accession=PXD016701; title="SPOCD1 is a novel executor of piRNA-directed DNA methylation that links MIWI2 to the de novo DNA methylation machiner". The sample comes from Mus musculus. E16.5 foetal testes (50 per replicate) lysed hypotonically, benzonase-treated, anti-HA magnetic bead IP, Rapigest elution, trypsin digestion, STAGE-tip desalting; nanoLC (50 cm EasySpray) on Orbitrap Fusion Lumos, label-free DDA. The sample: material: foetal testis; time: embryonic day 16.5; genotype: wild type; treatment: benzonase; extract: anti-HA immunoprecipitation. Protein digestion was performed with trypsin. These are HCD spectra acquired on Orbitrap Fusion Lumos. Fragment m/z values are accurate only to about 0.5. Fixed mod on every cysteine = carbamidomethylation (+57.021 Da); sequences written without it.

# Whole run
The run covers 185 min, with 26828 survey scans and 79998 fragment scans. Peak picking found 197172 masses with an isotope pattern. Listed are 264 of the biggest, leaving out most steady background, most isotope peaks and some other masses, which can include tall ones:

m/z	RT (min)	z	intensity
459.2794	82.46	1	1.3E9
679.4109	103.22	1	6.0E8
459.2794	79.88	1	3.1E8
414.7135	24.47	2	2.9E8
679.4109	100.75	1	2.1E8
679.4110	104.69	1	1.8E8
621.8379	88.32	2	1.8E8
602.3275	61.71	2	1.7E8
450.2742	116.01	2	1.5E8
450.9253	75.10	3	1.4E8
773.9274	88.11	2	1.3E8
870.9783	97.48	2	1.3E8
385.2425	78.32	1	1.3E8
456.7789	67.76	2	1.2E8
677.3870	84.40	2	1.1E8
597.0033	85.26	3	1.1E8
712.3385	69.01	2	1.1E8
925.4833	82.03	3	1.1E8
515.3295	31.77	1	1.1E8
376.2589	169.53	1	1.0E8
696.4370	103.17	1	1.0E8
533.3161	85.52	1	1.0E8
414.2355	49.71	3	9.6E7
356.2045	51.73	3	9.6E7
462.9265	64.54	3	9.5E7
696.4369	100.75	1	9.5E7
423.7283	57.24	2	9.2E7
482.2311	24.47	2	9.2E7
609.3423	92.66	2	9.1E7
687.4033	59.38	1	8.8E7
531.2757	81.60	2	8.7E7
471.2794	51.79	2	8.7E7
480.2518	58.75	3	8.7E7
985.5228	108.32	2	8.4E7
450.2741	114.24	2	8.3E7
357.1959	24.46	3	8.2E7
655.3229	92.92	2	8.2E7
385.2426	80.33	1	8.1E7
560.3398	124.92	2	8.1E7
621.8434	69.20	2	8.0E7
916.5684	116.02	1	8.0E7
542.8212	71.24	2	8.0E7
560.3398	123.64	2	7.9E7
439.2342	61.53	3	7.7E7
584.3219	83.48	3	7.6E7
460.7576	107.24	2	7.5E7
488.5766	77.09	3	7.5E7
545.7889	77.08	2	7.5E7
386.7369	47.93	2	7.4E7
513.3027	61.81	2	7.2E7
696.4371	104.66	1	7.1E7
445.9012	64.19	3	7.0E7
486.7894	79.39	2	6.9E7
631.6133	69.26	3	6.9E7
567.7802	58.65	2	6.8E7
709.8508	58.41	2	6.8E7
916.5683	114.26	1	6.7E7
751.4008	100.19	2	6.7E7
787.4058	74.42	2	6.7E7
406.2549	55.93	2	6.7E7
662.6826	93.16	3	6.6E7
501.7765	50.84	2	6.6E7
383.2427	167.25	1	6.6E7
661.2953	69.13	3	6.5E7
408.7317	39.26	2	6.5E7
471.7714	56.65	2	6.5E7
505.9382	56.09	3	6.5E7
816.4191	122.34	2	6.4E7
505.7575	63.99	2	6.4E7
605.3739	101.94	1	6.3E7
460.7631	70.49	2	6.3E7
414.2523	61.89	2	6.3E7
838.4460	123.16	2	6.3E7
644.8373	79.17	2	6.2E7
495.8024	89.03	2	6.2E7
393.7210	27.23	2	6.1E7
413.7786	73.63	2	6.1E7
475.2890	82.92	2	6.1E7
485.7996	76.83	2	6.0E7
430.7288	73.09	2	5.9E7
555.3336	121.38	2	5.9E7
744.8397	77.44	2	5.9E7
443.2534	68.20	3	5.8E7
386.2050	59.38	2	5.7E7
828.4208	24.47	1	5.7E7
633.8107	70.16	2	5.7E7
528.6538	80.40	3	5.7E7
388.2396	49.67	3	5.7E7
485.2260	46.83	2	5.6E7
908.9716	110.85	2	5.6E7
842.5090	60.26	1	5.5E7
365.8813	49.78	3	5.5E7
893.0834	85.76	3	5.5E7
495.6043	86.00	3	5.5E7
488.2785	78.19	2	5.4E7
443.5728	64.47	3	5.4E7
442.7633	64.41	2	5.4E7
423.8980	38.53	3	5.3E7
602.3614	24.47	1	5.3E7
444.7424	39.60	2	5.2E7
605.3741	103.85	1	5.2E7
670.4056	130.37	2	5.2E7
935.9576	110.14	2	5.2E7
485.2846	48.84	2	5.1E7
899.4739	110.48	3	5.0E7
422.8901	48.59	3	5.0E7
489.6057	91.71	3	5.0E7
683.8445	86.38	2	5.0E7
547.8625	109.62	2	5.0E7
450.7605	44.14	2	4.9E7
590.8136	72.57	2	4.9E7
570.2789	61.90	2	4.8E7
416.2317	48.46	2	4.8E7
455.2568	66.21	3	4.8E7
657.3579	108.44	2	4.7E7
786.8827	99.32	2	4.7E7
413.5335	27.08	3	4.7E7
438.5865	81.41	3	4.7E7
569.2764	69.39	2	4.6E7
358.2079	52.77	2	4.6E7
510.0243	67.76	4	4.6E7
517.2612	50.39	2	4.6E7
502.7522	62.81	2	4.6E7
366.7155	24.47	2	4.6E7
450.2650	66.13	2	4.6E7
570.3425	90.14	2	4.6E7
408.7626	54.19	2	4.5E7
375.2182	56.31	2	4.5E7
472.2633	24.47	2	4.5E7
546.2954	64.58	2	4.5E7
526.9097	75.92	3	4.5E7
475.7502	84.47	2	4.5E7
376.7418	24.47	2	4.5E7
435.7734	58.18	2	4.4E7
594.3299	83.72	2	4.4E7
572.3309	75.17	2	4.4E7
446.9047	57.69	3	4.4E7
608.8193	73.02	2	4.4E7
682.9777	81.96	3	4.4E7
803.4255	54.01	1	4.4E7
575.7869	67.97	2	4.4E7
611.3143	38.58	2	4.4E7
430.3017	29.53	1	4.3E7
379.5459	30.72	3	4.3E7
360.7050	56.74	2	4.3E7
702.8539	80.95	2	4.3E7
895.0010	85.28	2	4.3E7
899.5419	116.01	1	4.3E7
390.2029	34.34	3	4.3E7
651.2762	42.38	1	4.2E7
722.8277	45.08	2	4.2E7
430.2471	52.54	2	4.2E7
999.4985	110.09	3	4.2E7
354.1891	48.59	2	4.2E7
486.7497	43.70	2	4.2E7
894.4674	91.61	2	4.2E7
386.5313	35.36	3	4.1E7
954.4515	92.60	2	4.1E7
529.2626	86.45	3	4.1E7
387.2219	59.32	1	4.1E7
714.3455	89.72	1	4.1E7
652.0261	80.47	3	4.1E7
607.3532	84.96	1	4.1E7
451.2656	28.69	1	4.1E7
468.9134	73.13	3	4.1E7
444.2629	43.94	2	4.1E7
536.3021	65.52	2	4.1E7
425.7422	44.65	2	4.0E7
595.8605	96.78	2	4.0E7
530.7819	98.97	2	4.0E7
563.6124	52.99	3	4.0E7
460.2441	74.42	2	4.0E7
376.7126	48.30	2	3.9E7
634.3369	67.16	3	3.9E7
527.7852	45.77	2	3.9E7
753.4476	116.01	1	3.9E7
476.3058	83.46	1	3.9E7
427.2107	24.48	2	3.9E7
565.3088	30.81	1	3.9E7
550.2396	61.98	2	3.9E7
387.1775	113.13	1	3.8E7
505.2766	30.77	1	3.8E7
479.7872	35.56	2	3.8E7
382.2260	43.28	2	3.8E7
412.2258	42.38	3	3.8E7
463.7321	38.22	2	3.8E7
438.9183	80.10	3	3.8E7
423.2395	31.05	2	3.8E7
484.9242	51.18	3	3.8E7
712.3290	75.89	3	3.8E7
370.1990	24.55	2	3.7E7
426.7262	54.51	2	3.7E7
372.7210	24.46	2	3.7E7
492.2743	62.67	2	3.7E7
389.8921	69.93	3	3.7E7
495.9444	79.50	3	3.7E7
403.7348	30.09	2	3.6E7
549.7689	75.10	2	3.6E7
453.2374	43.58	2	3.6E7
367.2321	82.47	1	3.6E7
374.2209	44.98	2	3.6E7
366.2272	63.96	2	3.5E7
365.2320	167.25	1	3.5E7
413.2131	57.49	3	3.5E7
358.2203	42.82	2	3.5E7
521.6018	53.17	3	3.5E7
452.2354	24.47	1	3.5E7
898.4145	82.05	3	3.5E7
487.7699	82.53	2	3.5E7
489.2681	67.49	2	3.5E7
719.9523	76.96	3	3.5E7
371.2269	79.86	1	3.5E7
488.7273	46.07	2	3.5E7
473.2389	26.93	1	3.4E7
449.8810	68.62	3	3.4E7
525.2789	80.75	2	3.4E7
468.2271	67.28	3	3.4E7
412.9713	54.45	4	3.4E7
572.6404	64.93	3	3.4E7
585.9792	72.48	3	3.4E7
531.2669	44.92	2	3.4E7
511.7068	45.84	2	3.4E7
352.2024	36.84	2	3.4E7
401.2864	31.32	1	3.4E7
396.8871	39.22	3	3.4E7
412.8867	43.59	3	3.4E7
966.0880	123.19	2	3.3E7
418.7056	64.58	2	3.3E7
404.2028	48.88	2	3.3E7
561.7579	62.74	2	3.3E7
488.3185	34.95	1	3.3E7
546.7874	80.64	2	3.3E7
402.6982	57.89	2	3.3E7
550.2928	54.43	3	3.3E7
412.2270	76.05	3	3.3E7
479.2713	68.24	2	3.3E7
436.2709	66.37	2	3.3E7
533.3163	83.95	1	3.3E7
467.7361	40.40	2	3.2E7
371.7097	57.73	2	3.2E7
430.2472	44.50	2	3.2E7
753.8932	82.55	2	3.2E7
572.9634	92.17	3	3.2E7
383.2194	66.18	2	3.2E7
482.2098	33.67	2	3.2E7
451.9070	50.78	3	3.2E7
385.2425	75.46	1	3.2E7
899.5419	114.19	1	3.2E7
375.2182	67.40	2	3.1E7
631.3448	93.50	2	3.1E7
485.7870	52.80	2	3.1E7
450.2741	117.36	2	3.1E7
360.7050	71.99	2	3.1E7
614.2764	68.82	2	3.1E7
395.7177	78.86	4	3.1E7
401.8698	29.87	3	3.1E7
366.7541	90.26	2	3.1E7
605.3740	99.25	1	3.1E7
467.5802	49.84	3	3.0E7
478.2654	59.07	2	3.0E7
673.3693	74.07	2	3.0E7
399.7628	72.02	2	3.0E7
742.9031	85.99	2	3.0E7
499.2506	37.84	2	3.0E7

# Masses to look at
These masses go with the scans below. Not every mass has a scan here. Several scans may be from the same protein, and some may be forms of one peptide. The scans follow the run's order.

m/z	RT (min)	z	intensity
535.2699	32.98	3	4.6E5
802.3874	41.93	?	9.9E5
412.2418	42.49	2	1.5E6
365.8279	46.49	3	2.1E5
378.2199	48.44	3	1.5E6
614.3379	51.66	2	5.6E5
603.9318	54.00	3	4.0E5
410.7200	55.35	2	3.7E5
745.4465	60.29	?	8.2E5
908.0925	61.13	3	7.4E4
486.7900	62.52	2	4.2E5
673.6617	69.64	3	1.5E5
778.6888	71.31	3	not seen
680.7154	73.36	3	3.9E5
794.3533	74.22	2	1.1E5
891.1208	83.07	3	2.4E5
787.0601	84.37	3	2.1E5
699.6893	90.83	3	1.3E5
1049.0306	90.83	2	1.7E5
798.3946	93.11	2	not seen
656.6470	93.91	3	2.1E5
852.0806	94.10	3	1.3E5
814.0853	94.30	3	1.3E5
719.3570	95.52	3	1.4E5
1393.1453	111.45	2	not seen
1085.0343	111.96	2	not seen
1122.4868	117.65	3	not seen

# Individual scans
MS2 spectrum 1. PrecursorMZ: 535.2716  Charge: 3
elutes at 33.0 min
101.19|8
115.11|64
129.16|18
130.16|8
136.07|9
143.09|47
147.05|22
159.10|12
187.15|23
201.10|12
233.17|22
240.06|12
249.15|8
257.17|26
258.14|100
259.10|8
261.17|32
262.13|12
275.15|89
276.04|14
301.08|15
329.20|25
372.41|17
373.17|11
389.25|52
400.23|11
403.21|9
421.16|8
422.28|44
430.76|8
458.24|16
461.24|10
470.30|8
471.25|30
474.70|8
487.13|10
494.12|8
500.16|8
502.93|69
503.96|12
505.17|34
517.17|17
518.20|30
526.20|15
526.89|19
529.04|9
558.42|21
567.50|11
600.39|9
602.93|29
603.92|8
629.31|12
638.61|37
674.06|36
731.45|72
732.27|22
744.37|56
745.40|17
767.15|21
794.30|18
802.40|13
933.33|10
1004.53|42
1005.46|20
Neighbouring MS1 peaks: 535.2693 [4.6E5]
Assignments:
115.11,a2
136.07,imm(Y)
143.09,b2
147.05,y1
240.06,b3-H2O
257.17,y2-H2O
258.14,b3
275.15,y2
329.20,b4
400.23,b5
403.21,y3
430.76,b9++
470.30,b10-H2O++
471.25,b6
502.93,y8++
518.20,y4
558.42,y9-H2O++
567.50,y9++
600.39,b7
602.93,y10++
629.31,y5-H2O or y11-H2O++
638.61,y11++
674.06,y12++
731.45,y13++
744.37,y6
745.40,y6 isotope
767.15,y14++
1004.53,y8
1005.46,y8 isotope
Leading candidate: AADAAAEPYPEDKKK
Match probability: 0.99
Could also be: nothing close

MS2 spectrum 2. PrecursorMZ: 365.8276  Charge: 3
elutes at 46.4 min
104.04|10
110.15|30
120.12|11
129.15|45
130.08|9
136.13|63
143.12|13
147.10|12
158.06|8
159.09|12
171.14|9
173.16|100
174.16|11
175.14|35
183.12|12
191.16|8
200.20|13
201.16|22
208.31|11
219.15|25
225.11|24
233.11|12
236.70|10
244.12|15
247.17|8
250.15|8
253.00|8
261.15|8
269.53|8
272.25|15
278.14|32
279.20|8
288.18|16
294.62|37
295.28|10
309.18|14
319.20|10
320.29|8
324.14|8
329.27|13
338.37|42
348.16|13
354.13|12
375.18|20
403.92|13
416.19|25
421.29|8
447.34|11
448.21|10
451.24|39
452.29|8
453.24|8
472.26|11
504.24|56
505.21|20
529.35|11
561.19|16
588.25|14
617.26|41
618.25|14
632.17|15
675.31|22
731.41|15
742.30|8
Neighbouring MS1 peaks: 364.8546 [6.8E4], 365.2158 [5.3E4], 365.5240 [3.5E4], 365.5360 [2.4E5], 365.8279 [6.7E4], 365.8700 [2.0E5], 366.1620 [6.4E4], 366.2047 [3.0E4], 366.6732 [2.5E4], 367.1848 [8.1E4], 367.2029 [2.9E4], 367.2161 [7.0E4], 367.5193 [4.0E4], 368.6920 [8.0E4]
Assignments:
104.04,imm(M)
110.15,imm(H)
136.13,imm(Y)
158.06,y1-NH3
175.14,y1
288.18,y2
294.62,y4++
338.37,y5++
403.92,y6++
421.29,b3
451.24,y3
452.29,y3 isotope
588.25,y4
675.31,y5
Leading candidate: ECMSHYLR
Match probability: 0.99
Could also be: nothing close

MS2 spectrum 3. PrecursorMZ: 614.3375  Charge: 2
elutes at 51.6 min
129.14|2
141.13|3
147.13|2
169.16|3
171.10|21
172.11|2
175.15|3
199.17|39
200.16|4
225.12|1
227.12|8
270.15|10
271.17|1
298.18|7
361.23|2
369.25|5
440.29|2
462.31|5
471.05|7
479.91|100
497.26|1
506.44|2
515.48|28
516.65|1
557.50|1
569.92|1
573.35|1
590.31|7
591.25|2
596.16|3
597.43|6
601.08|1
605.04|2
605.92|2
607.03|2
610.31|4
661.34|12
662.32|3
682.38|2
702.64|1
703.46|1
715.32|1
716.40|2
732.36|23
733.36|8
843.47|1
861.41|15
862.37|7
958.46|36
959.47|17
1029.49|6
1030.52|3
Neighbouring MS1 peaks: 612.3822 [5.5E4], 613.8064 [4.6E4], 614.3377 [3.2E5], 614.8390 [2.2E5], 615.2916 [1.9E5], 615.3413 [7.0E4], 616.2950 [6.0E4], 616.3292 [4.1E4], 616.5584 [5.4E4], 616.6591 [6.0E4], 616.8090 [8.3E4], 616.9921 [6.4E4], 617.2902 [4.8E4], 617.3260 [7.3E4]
Assignments:
171.10,a2
175.15,y1
199.17,b2
270.15,b3
361.23,y3
462.31,y4
479.91,y9++
515.48,y10++
590.31,y5
591.25,y5 isotope
610.31,a7
661.34,y6
662.32,y6 isotope
732.36,y7
733.36,y7 isotope
861.41,y8
862.37,y8 isotope
958.46,y9
959.47,y9 isotope
1029.49,y10
1030.52,y10 isotope
Leading candidate: VVAPEAAQTSVR
Match probability: 0.99
Could also be: nothing close

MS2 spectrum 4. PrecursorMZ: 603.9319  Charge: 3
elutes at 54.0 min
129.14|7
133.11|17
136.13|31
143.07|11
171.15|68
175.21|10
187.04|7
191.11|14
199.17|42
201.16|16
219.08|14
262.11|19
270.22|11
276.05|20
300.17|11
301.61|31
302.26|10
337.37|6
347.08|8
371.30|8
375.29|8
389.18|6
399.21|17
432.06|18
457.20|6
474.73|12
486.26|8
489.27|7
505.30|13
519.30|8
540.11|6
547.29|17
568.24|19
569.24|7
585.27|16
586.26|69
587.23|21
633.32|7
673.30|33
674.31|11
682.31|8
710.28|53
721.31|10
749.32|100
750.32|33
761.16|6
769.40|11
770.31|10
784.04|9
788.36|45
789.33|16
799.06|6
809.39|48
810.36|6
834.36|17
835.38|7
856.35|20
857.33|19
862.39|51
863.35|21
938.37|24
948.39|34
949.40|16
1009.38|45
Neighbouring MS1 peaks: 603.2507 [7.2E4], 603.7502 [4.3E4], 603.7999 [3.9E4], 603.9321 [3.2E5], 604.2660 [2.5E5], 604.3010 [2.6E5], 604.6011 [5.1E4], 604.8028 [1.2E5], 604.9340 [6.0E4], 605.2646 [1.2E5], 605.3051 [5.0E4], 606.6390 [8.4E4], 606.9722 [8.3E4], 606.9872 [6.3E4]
Assignments:
129.14,a1
136.13,imm(Y)
175.21,y1
262.11,y2
301.61,y5++
337.37,y6++
375.29,b7++
432.06,b8++
457.20,b5
474.73,y8++
505.30,y4
568.24,b6-H2O
585.27,y5-NH3
586.26,b6
587.23,b6 isotope
673.30,y6
674.31,y6 isotope
721.31,a7
749.32,b7
750.32,b7 isotope
788.36,y7
789.33,y7 isotope
799.06,y14++
809.39,b15-H2O++
862.39,b8
863.35,b8 isotope
948.39,y8
949.40,y8 isotope
Leading candidate: RGDAGEYLCDAPQDSR
Match probability: 0.99
Could also be: nothing close

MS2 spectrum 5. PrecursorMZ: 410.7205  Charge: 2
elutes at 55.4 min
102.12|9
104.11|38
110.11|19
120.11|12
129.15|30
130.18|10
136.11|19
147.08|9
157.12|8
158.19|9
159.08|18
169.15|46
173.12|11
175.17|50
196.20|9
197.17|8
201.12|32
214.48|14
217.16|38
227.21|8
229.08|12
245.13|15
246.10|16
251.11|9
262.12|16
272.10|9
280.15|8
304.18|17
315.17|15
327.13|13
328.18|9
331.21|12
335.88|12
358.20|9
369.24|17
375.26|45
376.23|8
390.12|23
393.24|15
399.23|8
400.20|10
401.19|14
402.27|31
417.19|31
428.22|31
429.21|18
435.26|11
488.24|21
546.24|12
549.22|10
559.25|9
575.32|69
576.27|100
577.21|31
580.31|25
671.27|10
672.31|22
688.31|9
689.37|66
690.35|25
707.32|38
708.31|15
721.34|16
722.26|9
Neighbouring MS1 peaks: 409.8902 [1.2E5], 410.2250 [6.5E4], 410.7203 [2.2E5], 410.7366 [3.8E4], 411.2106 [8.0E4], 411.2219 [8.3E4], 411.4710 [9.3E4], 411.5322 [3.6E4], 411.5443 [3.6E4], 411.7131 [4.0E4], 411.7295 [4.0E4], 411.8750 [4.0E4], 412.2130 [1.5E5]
Assignments:
157.12,y1-H2O
175.17,y1
229.08,b2-NH3
245.13,y2-NH3 or y4++
246.10,b2
262.12,y2
315.17,b3-H2O
358.20,y3-NH3
375.26,y3
376.23,y3 isotope
428.22,b4-H2O
488.24,y4
559.25,b5
575.32,y5
672.31,y6-NH3
689.37,y6
690.35,y6 isotope
Leading candidate: MNSLLSR
Match probability: 0.99
Could also be: nothing close

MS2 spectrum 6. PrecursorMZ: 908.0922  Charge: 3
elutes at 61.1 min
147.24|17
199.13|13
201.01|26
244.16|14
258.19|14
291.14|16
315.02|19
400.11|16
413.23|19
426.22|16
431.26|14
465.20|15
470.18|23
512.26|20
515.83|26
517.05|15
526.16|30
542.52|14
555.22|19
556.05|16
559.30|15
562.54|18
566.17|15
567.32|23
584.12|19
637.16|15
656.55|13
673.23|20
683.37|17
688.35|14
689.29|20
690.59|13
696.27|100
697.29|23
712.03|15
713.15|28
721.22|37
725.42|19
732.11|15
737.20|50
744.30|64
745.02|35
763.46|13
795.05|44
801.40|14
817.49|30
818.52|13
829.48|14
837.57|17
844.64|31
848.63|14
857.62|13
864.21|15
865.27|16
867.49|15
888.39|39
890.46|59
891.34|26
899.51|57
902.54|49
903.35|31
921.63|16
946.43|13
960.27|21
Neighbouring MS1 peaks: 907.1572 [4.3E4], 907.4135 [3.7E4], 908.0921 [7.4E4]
Assignments:
413.23,y4-H2O
431.26,y4
470.18,b4
515.83,y11++
559.30,y6
567.32,b5
673.23,y15++
688.35,y7
696.27,b6
697.29,b6 isotope
725.42,b15++
737.20,y17++
745.02,b16-H2O++
801.40,y18++
817.49,y8
818.52,y8 isotope
888.39,y9
Leading candidate: [Acetyl]-AERAPEPGAEAEAGAGGEAAAEEGAAGRK
Match probability: 0.99
Could also be: nothing close

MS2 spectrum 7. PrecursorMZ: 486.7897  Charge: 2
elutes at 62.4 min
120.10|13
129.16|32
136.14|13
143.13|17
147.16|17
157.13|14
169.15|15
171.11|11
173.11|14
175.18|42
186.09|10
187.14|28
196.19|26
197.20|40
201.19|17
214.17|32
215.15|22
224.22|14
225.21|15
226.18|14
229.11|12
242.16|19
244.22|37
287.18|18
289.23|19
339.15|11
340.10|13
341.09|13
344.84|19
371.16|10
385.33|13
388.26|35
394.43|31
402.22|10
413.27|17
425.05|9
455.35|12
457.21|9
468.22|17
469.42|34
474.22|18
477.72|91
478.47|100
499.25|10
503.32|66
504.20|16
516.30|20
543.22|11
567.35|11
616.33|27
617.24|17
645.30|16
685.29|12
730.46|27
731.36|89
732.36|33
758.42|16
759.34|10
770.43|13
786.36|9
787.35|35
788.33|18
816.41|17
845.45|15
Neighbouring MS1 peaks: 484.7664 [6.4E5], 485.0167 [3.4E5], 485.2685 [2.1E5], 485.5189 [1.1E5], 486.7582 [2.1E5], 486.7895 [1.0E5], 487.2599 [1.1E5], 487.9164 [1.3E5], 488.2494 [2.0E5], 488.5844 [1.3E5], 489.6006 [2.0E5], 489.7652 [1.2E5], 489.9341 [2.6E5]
Assignments:
120.10,imm(F)
129.16,a1
157.13,y1-H2O
175.18,y1
186.09,a2
196.19,b2-H2O
197.20,b2-NH3
214.17,b2
402.22,y3
457.21,b4-NH3
474.22,b4
477.72,precursor-H2O++
499.25,y4
685.29,b6
816.41,y7
Leading candidate: RGFIPNIR
Match probability: 0.85
Could also be: nothing close

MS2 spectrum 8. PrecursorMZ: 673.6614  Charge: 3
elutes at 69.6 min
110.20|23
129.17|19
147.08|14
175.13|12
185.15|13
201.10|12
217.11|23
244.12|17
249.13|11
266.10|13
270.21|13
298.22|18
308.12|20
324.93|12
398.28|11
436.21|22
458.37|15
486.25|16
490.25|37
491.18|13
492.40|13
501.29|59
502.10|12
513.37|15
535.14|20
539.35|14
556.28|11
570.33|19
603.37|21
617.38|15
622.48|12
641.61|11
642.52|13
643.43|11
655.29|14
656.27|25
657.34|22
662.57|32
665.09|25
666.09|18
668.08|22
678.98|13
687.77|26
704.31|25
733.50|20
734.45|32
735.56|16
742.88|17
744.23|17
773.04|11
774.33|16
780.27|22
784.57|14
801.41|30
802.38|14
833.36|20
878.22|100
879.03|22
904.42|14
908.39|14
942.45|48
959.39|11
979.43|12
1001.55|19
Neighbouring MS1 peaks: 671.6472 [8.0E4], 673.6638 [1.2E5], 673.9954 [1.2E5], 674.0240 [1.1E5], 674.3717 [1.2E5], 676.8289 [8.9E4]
Assignments:
175.13,y1
308.12,b2
398.28,y4-H2O
436.21,b3
513.37,y5
535.14,b4
570.33,y6
657.34,y7
742.88,y18++
774.33,b7
801.41,y9
904.42,a9
942.45,y11-NH3
959.39,y11
Leading candidate: FCQVPAAGTGAGTGSSGPGLAR
Match probability: 0.99
Could also be: nothing close

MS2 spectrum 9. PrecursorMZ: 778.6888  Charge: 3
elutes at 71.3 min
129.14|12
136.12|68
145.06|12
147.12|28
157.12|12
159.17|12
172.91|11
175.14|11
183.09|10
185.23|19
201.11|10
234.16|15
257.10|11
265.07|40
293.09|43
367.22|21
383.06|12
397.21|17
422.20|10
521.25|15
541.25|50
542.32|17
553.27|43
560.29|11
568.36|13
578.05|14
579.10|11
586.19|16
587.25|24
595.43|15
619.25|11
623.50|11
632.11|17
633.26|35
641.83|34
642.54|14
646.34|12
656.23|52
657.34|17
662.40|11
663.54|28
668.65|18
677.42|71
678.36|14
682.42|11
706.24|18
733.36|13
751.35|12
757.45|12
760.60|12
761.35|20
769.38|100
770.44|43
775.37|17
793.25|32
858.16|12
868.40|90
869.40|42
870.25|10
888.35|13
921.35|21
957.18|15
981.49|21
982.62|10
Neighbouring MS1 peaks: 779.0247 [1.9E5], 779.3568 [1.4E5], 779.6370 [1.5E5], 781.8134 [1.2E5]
Assignments:
136.12,imm(Y)
147.12,y1
234.16,y2
265.07,a2
293.09,b2
397.21,y3
422.20,b3
541.25,y5
542.32,y5 isotope
641.83,b10++ or y12++
656.23,y6
657.34,y6 isotope
677.42,b11++
751.35,y7-H2O
769.38,y7
770.44,y7 isotope
868.40,y8
869.40,y8 isotope
888.35,b15-H2O++
921.35,y16++
957.18,y17++
981.49,y9
982.62,y9 isotope
Leading candidate: YEEAERDCTQAIVLDGSYSK
Match probability: 0.99
Could also be: nothing close

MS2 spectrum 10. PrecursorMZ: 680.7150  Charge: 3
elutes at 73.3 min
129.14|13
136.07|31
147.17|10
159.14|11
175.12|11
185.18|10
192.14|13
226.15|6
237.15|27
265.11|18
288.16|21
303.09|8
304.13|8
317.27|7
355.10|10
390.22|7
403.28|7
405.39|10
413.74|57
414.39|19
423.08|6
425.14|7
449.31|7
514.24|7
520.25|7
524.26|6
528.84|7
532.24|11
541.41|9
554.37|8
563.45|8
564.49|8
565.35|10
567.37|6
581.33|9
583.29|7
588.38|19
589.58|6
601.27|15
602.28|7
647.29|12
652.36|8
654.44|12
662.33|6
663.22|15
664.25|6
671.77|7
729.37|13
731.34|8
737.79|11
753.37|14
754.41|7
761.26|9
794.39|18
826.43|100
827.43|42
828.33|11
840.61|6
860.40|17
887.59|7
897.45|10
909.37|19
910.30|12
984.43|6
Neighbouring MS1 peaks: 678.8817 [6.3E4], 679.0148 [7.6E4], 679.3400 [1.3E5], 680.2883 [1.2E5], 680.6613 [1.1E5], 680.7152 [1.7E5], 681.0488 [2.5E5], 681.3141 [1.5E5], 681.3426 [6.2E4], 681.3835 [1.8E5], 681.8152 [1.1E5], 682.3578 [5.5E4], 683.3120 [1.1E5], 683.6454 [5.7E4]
Assignments:
129.14,y1-H2O
147.17,y1
185.18,a2
303.09,y3
413.74,y8++
449.31,y9++
528.84,b10++
563.45,b11-H2O++
565.35,b5-H2O
601.27,y6
602.28,y6 isotope
647.29,b13-H2O++
654.44,b6
729.37,y7 or y15++
753.37,b7
754.41,b7 isotope
794.39,y16++
826.43,y8
827.43,y8 isotope
840.61,b8
860.40,b17-H2O++
897.45,y9
984.43,y10
Leading candidate: VLKIEAVSDTSAPQAQVGVK
Match probability: 0.99
Could also be: nothing close

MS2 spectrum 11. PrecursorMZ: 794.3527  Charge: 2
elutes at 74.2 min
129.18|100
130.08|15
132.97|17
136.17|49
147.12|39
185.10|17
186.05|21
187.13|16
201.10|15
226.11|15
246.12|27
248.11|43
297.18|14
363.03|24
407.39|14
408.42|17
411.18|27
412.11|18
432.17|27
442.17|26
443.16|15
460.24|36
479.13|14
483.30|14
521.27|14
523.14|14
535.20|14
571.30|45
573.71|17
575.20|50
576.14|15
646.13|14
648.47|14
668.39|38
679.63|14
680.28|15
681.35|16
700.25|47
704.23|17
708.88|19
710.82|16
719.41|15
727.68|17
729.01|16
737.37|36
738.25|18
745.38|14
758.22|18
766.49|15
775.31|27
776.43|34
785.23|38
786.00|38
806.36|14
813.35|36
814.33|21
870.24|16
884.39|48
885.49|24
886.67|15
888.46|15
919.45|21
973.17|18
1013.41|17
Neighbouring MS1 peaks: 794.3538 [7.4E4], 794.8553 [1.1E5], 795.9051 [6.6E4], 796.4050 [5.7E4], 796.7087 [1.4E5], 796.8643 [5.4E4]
Assignments:
136.17,imm(Y)
147.12,y1
248.11,y2
297.18,b3
407.39,y6++
411.18,y3
432.17,a4
442.17,b4-H2O
460.24,b4
571.30,y4
575.20,b5
576.14,b5 isotope
700.25,y5
704.23,b6
758.22,b7-NH3
775.31,b7
785.23,precursor-H2O++
813.35,y6
814.33,y6 isotope
884.39,y7
885.49,y7 isotope
888.46,b8
1013.41,y8
Leading candidate: [Gln->pyro-Glu]-QGKYDEAIECYTK
Match probability: 0.99
Could also be: nothing close

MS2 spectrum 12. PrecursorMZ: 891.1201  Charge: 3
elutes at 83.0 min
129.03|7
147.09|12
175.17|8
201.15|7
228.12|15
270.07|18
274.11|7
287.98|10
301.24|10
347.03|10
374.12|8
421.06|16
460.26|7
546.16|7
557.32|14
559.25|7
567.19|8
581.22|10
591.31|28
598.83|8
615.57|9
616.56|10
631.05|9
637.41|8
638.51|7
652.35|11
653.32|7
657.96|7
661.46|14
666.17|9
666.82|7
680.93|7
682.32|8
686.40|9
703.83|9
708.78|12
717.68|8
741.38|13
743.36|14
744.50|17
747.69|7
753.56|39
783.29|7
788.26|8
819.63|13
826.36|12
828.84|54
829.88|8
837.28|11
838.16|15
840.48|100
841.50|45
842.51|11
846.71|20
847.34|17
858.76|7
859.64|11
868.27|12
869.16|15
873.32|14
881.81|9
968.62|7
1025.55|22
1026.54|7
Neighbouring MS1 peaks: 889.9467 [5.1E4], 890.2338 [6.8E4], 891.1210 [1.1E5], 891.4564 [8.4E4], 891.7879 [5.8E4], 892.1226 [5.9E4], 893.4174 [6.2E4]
Assignments:
147.09,a2
175.17,y1 or b2
228.12,b3-H2O
274.11,y2
374.12,b4
546.16,b6
557.32,y5
581.22,b12++
652.35,b13-H2O++
661.46,b13++ or y18+++
686.40,y6
708.78,b14-H2O++
717.68,b14++
743.36,y7
788.26,b9-NH3
840.48,y8
841.50,y8 isotope
968.62,y9
1025.55,y10
1026.54,y10 isotope
Leading candidate: SSAQTAGSDNKNCLVLGQPGEALVVR
Match probability: 0.99
Could also be: nothing close

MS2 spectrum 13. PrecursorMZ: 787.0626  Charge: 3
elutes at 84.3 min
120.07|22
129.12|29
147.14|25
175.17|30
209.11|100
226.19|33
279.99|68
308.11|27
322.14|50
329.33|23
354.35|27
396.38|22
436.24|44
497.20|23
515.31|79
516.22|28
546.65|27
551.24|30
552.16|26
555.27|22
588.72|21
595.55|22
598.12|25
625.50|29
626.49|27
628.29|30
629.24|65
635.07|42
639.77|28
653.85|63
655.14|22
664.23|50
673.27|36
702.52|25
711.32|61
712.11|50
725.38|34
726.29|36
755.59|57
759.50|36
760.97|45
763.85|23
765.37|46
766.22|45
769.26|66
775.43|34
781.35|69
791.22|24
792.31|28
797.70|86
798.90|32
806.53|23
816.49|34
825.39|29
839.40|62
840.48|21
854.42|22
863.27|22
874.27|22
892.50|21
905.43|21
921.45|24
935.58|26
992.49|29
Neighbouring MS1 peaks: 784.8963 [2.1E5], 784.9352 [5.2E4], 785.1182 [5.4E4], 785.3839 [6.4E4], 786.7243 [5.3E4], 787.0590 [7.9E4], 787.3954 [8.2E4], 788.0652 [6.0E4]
Assignments:
120.07,imm(F)
129.12,y1-H2O
147.14,y1
279.99,a2
308.11,b2
436.24,b3
497.20,y5-H2O
515.31,y5
516.22,y5 isotope
551.24,b4
628.29,y6
725.38,y7
765.37,b6
797.70,y15++
839.40,y8
840.48,y8 isotope
854.42,y16++
Leading candidate: CFQDTLPKQPCGSNPLPGLTK at M+1
Match probability: 0.80
Could also be: CFQDTLPKQPCGSN[Deamidated]PLPGLTK, 0.05

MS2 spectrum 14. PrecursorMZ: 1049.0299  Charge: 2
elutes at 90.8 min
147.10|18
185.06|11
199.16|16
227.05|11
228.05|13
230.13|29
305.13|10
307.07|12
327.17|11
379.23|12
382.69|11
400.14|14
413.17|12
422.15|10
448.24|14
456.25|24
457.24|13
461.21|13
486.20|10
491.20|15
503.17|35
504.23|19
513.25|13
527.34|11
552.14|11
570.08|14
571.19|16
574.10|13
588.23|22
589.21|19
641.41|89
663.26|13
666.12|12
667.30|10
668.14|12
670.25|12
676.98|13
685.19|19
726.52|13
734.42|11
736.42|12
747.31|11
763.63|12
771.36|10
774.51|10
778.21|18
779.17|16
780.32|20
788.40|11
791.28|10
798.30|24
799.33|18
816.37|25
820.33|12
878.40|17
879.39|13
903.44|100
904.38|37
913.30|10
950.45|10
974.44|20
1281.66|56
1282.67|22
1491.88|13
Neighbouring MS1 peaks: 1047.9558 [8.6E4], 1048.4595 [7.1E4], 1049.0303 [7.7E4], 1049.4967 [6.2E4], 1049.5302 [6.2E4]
Assignments:
147.10,y1
230.13,b3
305.13,y3
448.24,b5
491.20,y5
588.23,b7-H2O
641.41,y13++
685.19,b8-H2O
788.40,a9 or y8-H2O
798.30,b9-H2O
816.37,b9
903.44,y9
904.38,y9 isotope
913.30,b10
974.44,y10
1281.66,y13
1282.67,y13 isotope
1491.88,y15
Leading candidate: TGAMSTGPLPPLAPEGESVASK
Match probability: 0.99
Could also be: nothing close

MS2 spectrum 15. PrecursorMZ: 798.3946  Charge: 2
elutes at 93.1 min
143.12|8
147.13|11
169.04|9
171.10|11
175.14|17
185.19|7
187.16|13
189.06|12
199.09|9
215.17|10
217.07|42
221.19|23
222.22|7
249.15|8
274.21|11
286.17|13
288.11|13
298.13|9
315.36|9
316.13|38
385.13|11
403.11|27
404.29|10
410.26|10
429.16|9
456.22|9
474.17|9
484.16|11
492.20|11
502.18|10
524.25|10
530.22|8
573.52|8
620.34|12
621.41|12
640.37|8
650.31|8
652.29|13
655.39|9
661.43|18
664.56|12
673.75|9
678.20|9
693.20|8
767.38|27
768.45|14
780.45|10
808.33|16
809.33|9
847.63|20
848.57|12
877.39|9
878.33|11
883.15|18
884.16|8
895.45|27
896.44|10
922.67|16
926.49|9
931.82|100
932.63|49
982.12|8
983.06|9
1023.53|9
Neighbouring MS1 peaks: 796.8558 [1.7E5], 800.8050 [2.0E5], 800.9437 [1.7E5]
Assignments:
175.14,y1
189.06,a2
199.09,b2-H2O
217.07,b2
274.21,y2
288.11,b3
385.13,b4-H2O
403.11,b4
404.29,b4 isotope
474.17,a5
484.16,b5-H2O
492.20,y4
502.18,b5
620.34,y5
767.38,y6
768.45,y6 isotope
895.45,y7
896.44,y7 isotope
1023.53,y8
Leading candidate: SEADVAQQFQFAVR
Match probability: 0.99
Could also be: nothing close

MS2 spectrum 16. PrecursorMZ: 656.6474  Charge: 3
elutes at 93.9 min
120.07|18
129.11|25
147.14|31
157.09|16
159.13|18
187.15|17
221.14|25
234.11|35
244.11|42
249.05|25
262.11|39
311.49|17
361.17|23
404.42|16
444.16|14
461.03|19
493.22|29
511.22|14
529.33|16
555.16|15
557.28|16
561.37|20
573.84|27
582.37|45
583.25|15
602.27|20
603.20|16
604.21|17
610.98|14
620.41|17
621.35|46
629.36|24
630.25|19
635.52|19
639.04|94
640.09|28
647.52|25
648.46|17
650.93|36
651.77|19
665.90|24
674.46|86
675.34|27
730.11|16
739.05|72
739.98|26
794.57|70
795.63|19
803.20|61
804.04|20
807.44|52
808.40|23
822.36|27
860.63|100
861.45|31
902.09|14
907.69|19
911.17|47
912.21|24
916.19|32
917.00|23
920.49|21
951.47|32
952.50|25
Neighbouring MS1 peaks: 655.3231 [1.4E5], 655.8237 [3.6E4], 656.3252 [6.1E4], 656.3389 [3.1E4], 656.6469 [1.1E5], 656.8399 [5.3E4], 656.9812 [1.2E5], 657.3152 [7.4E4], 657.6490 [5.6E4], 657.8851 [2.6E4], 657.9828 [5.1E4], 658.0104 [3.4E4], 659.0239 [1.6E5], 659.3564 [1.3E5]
Assignments:
120.07,a1
129.11,y1-H2O
147.14,y1
159.13,imm(W)
221.14,a2
249.05,b2
404.42,y5++
493.22,y3
582.37,y8++
604.21,b5-NH3
621.35,y4
639.04,y9++
650.93,precursor-H2O+++
674.46,b11++ or y10++
739.05,y11++
803.20,y12++
807.44,y5
808.40,y5 isotope
860.63,y13++
911.17,y14++
920.49,y6
Leading candidate: M[Oxidation]TDQEAIQDLWQW[Trp->Kynurenin]RK
Match probability: 0.85
Could also be: nothing close

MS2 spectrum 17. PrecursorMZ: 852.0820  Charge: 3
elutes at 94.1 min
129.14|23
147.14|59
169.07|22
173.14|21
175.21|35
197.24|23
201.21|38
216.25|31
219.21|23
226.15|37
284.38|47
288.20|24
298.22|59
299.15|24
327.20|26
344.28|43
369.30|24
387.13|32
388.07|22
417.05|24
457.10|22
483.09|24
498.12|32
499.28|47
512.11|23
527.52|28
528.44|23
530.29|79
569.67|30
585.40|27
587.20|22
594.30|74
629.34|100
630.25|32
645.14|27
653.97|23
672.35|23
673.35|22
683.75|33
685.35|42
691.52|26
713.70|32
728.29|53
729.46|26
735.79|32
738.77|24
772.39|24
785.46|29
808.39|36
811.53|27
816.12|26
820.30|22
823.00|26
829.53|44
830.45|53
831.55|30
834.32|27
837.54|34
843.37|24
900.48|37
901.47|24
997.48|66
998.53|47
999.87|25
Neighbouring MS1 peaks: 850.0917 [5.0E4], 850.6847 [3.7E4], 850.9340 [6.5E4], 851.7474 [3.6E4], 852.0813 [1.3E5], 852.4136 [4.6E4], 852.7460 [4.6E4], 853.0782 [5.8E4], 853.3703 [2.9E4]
Assignments:
175.21,y1
216.25,b2
288.20,y2
327.20,b3-NH3
344.28,b3
457.10,b4
499.28,y9++
530.29,y4
629.34,y5
630.25,y5 isotope
728.29,y6
729.46,y6 isotope
811.53,y7-H2O
829.53,y7
900.48,y8
901.47,y8 isotope
997.48,y9
998.53,y9 isotope
Leading candidate: TNQLEDTYGM[Oxidation]SAATGPATVVQNLR at M+1
Match probability: 0.99
Could also be: nothing close

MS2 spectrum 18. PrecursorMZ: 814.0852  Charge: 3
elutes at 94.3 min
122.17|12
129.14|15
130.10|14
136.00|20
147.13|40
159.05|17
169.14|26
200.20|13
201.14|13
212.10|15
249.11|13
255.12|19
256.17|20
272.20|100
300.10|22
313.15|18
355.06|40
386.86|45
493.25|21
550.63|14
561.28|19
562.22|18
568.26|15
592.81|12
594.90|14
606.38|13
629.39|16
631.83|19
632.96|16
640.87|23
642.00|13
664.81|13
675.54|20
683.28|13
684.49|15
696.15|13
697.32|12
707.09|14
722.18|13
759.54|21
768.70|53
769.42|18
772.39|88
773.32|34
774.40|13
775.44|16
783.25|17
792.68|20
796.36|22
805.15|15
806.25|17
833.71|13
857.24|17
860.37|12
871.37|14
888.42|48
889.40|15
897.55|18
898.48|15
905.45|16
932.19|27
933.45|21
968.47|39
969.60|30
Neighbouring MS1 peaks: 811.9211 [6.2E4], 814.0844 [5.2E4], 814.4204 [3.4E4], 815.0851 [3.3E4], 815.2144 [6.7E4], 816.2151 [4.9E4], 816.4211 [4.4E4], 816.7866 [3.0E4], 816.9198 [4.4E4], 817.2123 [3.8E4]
Assignments:
136.00,imm(Y)
159.05,imm(W)
200.20,y3++
272.20,a2
300.10,b2
386.86,y6++
629.39,b11++
640.87,y11++
675.54,y5 or y12-H2O++
684.49,y12++
768.70,y14++
772.39,y6
773.32,y6 isotope
871.37,y7
905.45,b7
968.47,y8
969.60,y8 isotope
Leading candidate: WLYSNQIPASPNTPVPIYHSR
Match probability: 0.99
Could also be: nothing close

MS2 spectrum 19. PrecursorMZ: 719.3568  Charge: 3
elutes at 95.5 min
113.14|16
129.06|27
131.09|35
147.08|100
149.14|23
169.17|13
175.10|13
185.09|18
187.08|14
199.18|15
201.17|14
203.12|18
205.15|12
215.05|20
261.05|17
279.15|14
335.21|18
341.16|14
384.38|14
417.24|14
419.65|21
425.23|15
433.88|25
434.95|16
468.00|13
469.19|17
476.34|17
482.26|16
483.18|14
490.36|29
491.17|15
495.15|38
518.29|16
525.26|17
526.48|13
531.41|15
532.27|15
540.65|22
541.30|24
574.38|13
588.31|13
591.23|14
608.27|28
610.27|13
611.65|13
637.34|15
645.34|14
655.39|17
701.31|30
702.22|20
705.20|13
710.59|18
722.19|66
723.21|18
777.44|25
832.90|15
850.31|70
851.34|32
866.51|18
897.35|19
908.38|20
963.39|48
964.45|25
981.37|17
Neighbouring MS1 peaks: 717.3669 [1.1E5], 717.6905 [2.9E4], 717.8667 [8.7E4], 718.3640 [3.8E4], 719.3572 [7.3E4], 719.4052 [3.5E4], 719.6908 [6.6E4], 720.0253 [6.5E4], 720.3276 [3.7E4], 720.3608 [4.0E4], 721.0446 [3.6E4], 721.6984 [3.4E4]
Assignments:
175.10,y1
187.08,a2
215.05,b2
335.21,y2
482.26,y7++ or b9-H2O++
495.15,y3
540.65,b10++
588.31,y9++ or b11-H2O++
591.23,y4-NH3
608.27,y4
705.20,y5-NH3
722.19,y5
723.21,y5 isotope
850.31,y6
851.34,y6 isotope
963.39,y7
964.45,y7 isotope
981.37,b9
Leading candidate: [Acetyl]-ATPDQKSPNVLLQNLCCR
Match probability: 0.99
Could also be: nothing close

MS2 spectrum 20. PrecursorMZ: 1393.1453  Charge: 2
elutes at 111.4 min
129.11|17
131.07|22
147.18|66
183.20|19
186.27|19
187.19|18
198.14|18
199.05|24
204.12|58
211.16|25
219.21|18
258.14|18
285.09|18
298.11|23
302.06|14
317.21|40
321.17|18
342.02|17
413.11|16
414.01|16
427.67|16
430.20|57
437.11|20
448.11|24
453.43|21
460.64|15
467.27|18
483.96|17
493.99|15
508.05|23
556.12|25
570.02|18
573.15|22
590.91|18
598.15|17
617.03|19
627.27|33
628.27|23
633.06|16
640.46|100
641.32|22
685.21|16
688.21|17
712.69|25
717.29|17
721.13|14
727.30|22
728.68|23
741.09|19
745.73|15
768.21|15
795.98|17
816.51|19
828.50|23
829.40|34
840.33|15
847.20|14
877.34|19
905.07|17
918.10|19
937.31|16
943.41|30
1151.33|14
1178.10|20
Assignments:
129.11,y1-H2O
131.07,a2
147.18,y1
198.14,b3-H2O
204.12,y2
285.09,b4-H2O
317.21,y3
413.11,b5-H2O
430.20,y4
573.15,b6-H2O
640.46,y6
641.32,y6 isotope
688.21,b7
727.30,y7
828.50,y8
943.41,y9
Leading candidate: GTGSQCPTSQSESNSFWDTSPLLLGK at M+1
Match probability: 0.90
Could also be: nothing close

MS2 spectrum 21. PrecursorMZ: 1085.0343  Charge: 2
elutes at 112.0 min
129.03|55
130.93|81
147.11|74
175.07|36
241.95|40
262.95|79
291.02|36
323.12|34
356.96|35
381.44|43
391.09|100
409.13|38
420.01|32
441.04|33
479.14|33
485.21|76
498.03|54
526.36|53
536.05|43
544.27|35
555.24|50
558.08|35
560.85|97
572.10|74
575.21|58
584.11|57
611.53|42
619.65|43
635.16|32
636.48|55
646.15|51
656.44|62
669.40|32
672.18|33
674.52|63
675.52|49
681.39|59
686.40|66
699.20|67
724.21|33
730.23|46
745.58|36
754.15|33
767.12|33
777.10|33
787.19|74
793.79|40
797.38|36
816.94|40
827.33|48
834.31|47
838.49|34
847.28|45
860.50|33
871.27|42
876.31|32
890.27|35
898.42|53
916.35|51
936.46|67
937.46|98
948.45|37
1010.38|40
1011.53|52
Assignments:
175.07,y1
485.21,y3
584.11,y4
699.20,y5
787.19,b7
827.33,y6
898.42,y7 or b8-H2O
916.35,b8
Leading candidate: AVFDQIIELQNAQDVM[Oxidation]YR
Match probability: 0.99
Could also be: nothing close

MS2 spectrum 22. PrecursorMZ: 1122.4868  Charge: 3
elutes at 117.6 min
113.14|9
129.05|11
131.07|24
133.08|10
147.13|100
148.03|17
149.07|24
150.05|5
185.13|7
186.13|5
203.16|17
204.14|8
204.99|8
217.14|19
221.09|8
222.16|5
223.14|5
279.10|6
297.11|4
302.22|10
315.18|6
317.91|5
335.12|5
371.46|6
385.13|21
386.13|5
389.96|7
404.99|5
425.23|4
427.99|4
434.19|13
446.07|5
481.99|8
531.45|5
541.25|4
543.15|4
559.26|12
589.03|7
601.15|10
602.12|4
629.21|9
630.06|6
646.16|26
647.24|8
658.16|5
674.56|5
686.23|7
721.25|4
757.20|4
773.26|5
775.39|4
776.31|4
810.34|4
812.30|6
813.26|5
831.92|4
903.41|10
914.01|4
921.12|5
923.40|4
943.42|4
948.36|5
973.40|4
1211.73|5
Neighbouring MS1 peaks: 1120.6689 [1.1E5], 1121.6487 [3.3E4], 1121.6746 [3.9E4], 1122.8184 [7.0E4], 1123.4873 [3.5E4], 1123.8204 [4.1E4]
Assignments:
113.14,b2++
335.12,y2
385.13,b3
386.13,b3 isotope
434.19,y3
601.15,a5
629.21,b5
646.16,y5
647.24,y5 isotope
686.23,b6
757.20,y6-H2O
773.26,b7
775.39,y6
812.30,b8-H2O
903.41,y7
914.01,y15++
943.42,b9
Leading candidate: [Gln->pyro-Glu]-QICPFGSGIIVGPDDSAVDM[Oxidation]DECKEPDVCR
Match probability: 0.90
Could also be: nothing close

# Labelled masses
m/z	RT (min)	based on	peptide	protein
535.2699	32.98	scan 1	AADAAAEPYPEDKKK	Micu1
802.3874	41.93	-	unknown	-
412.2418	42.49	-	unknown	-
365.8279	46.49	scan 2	ECMSHYLR	Tubgcp3
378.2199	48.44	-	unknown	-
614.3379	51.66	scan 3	VVAPEAAQTSVR	MKIAA0657 protein (Q80TU8)
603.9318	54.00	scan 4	RGDAGEYLCDAPQDSR	MKIAA0657 protein (Q80TU8)
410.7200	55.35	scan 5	MNSLLSR	Arxes1
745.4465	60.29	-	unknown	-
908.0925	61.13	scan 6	[Acetyl]-AERAPEPGAEAEAGAGGEAAAEEGAAGRK	Znf653
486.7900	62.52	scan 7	RGFIPNIR	Fbn1 (or a close relative)
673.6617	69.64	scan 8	FCQVPAAGTGAGTGSSGPGLAR	Ltbp3
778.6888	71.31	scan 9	YEEAERDCTQAIVLDGSYSK	Rpap3
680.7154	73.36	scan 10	VLKIEAVSDTSAPQAQVGVK	Rpap3
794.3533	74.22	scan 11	[Gln->pyro-Glu]-QGKYDEAIECYTK	Rpap3
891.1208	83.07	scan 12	SSAQTAGSDNKNCLVLGQPGEALVVR	Tk1
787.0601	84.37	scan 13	CFQDTLPKQPCGSNPLPGLTK at M+1 (uncertain)	Ltbp3
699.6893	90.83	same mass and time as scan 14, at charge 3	TGAMSTGPLPPLAPEGESVASK	Ltbp3
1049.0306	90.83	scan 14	TGAMSTGPLPPLAPEGESVASK	Ltbp3
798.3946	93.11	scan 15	SEADVAQQFQFAVR	Tubgcp3
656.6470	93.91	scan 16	M[Oxidation]TDQEAIQDLWQW[Trp->Kynurenin]RK	Npm1
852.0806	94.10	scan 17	TNQLEDTYGM[Oxidation]SAATGPATVVQNLR at M+1	Itih5
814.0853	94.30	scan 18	WLYSNQIPASPNTPVPIYHSR	Sacs
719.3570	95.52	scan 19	[Acetyl]-ATPDQKSPNVLLQNLCCR	Tubgcp3
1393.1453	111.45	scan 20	GTGSQCPTSQSESNSFWDTSPLLLGK at M+1	Ltbp3
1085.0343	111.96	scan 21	AVFDQIIELQNAQDVM[Oxidation]YR	Tubgcp3
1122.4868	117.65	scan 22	[Gln->pyro-Glu]-QICPFGSGIIVGPDDSAVDM[Oxidation]DECKEPDVCR	Fbn1

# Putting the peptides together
- Scans 2, 15, 19 and 21: 4 peptides of Gamma-tubulin complex component 3 (Tubgcp3, P58854). These scans cover residues 2-19, 24-37, 653-660 and 775-792 of its 905 residues.
- Scans 3 and 4: 2 peptides of MKIAA0657 protein (mKIAA0657, Q80TU8). These scans cover residues 423-434 and 487-502 of its 782 residues.
- Scans 7 and 22: 2 peptides of Fibrillin-1 (Fbn1, Q61554). These scans cover residues 233-240 and 2111-2140 of its 2873 residues. 1 of the peptides could also come from a close relative.
- Scans 8, 13, 14 and 20: 4 peptides of Latent-transforming growth factor beta-binding protein 3 (Ltbp3, Q61810). These scans cover residues 136-179, 276-296 and 1131-1156 of its 1253 residues.
- Scans 9, 10 and 11: 3 peptides of RNA polymerase II-associated protein 3 (Rpap3, Q9D706). These scans cover residues 147-159, 334-353 and 491-510 of its 660 residues.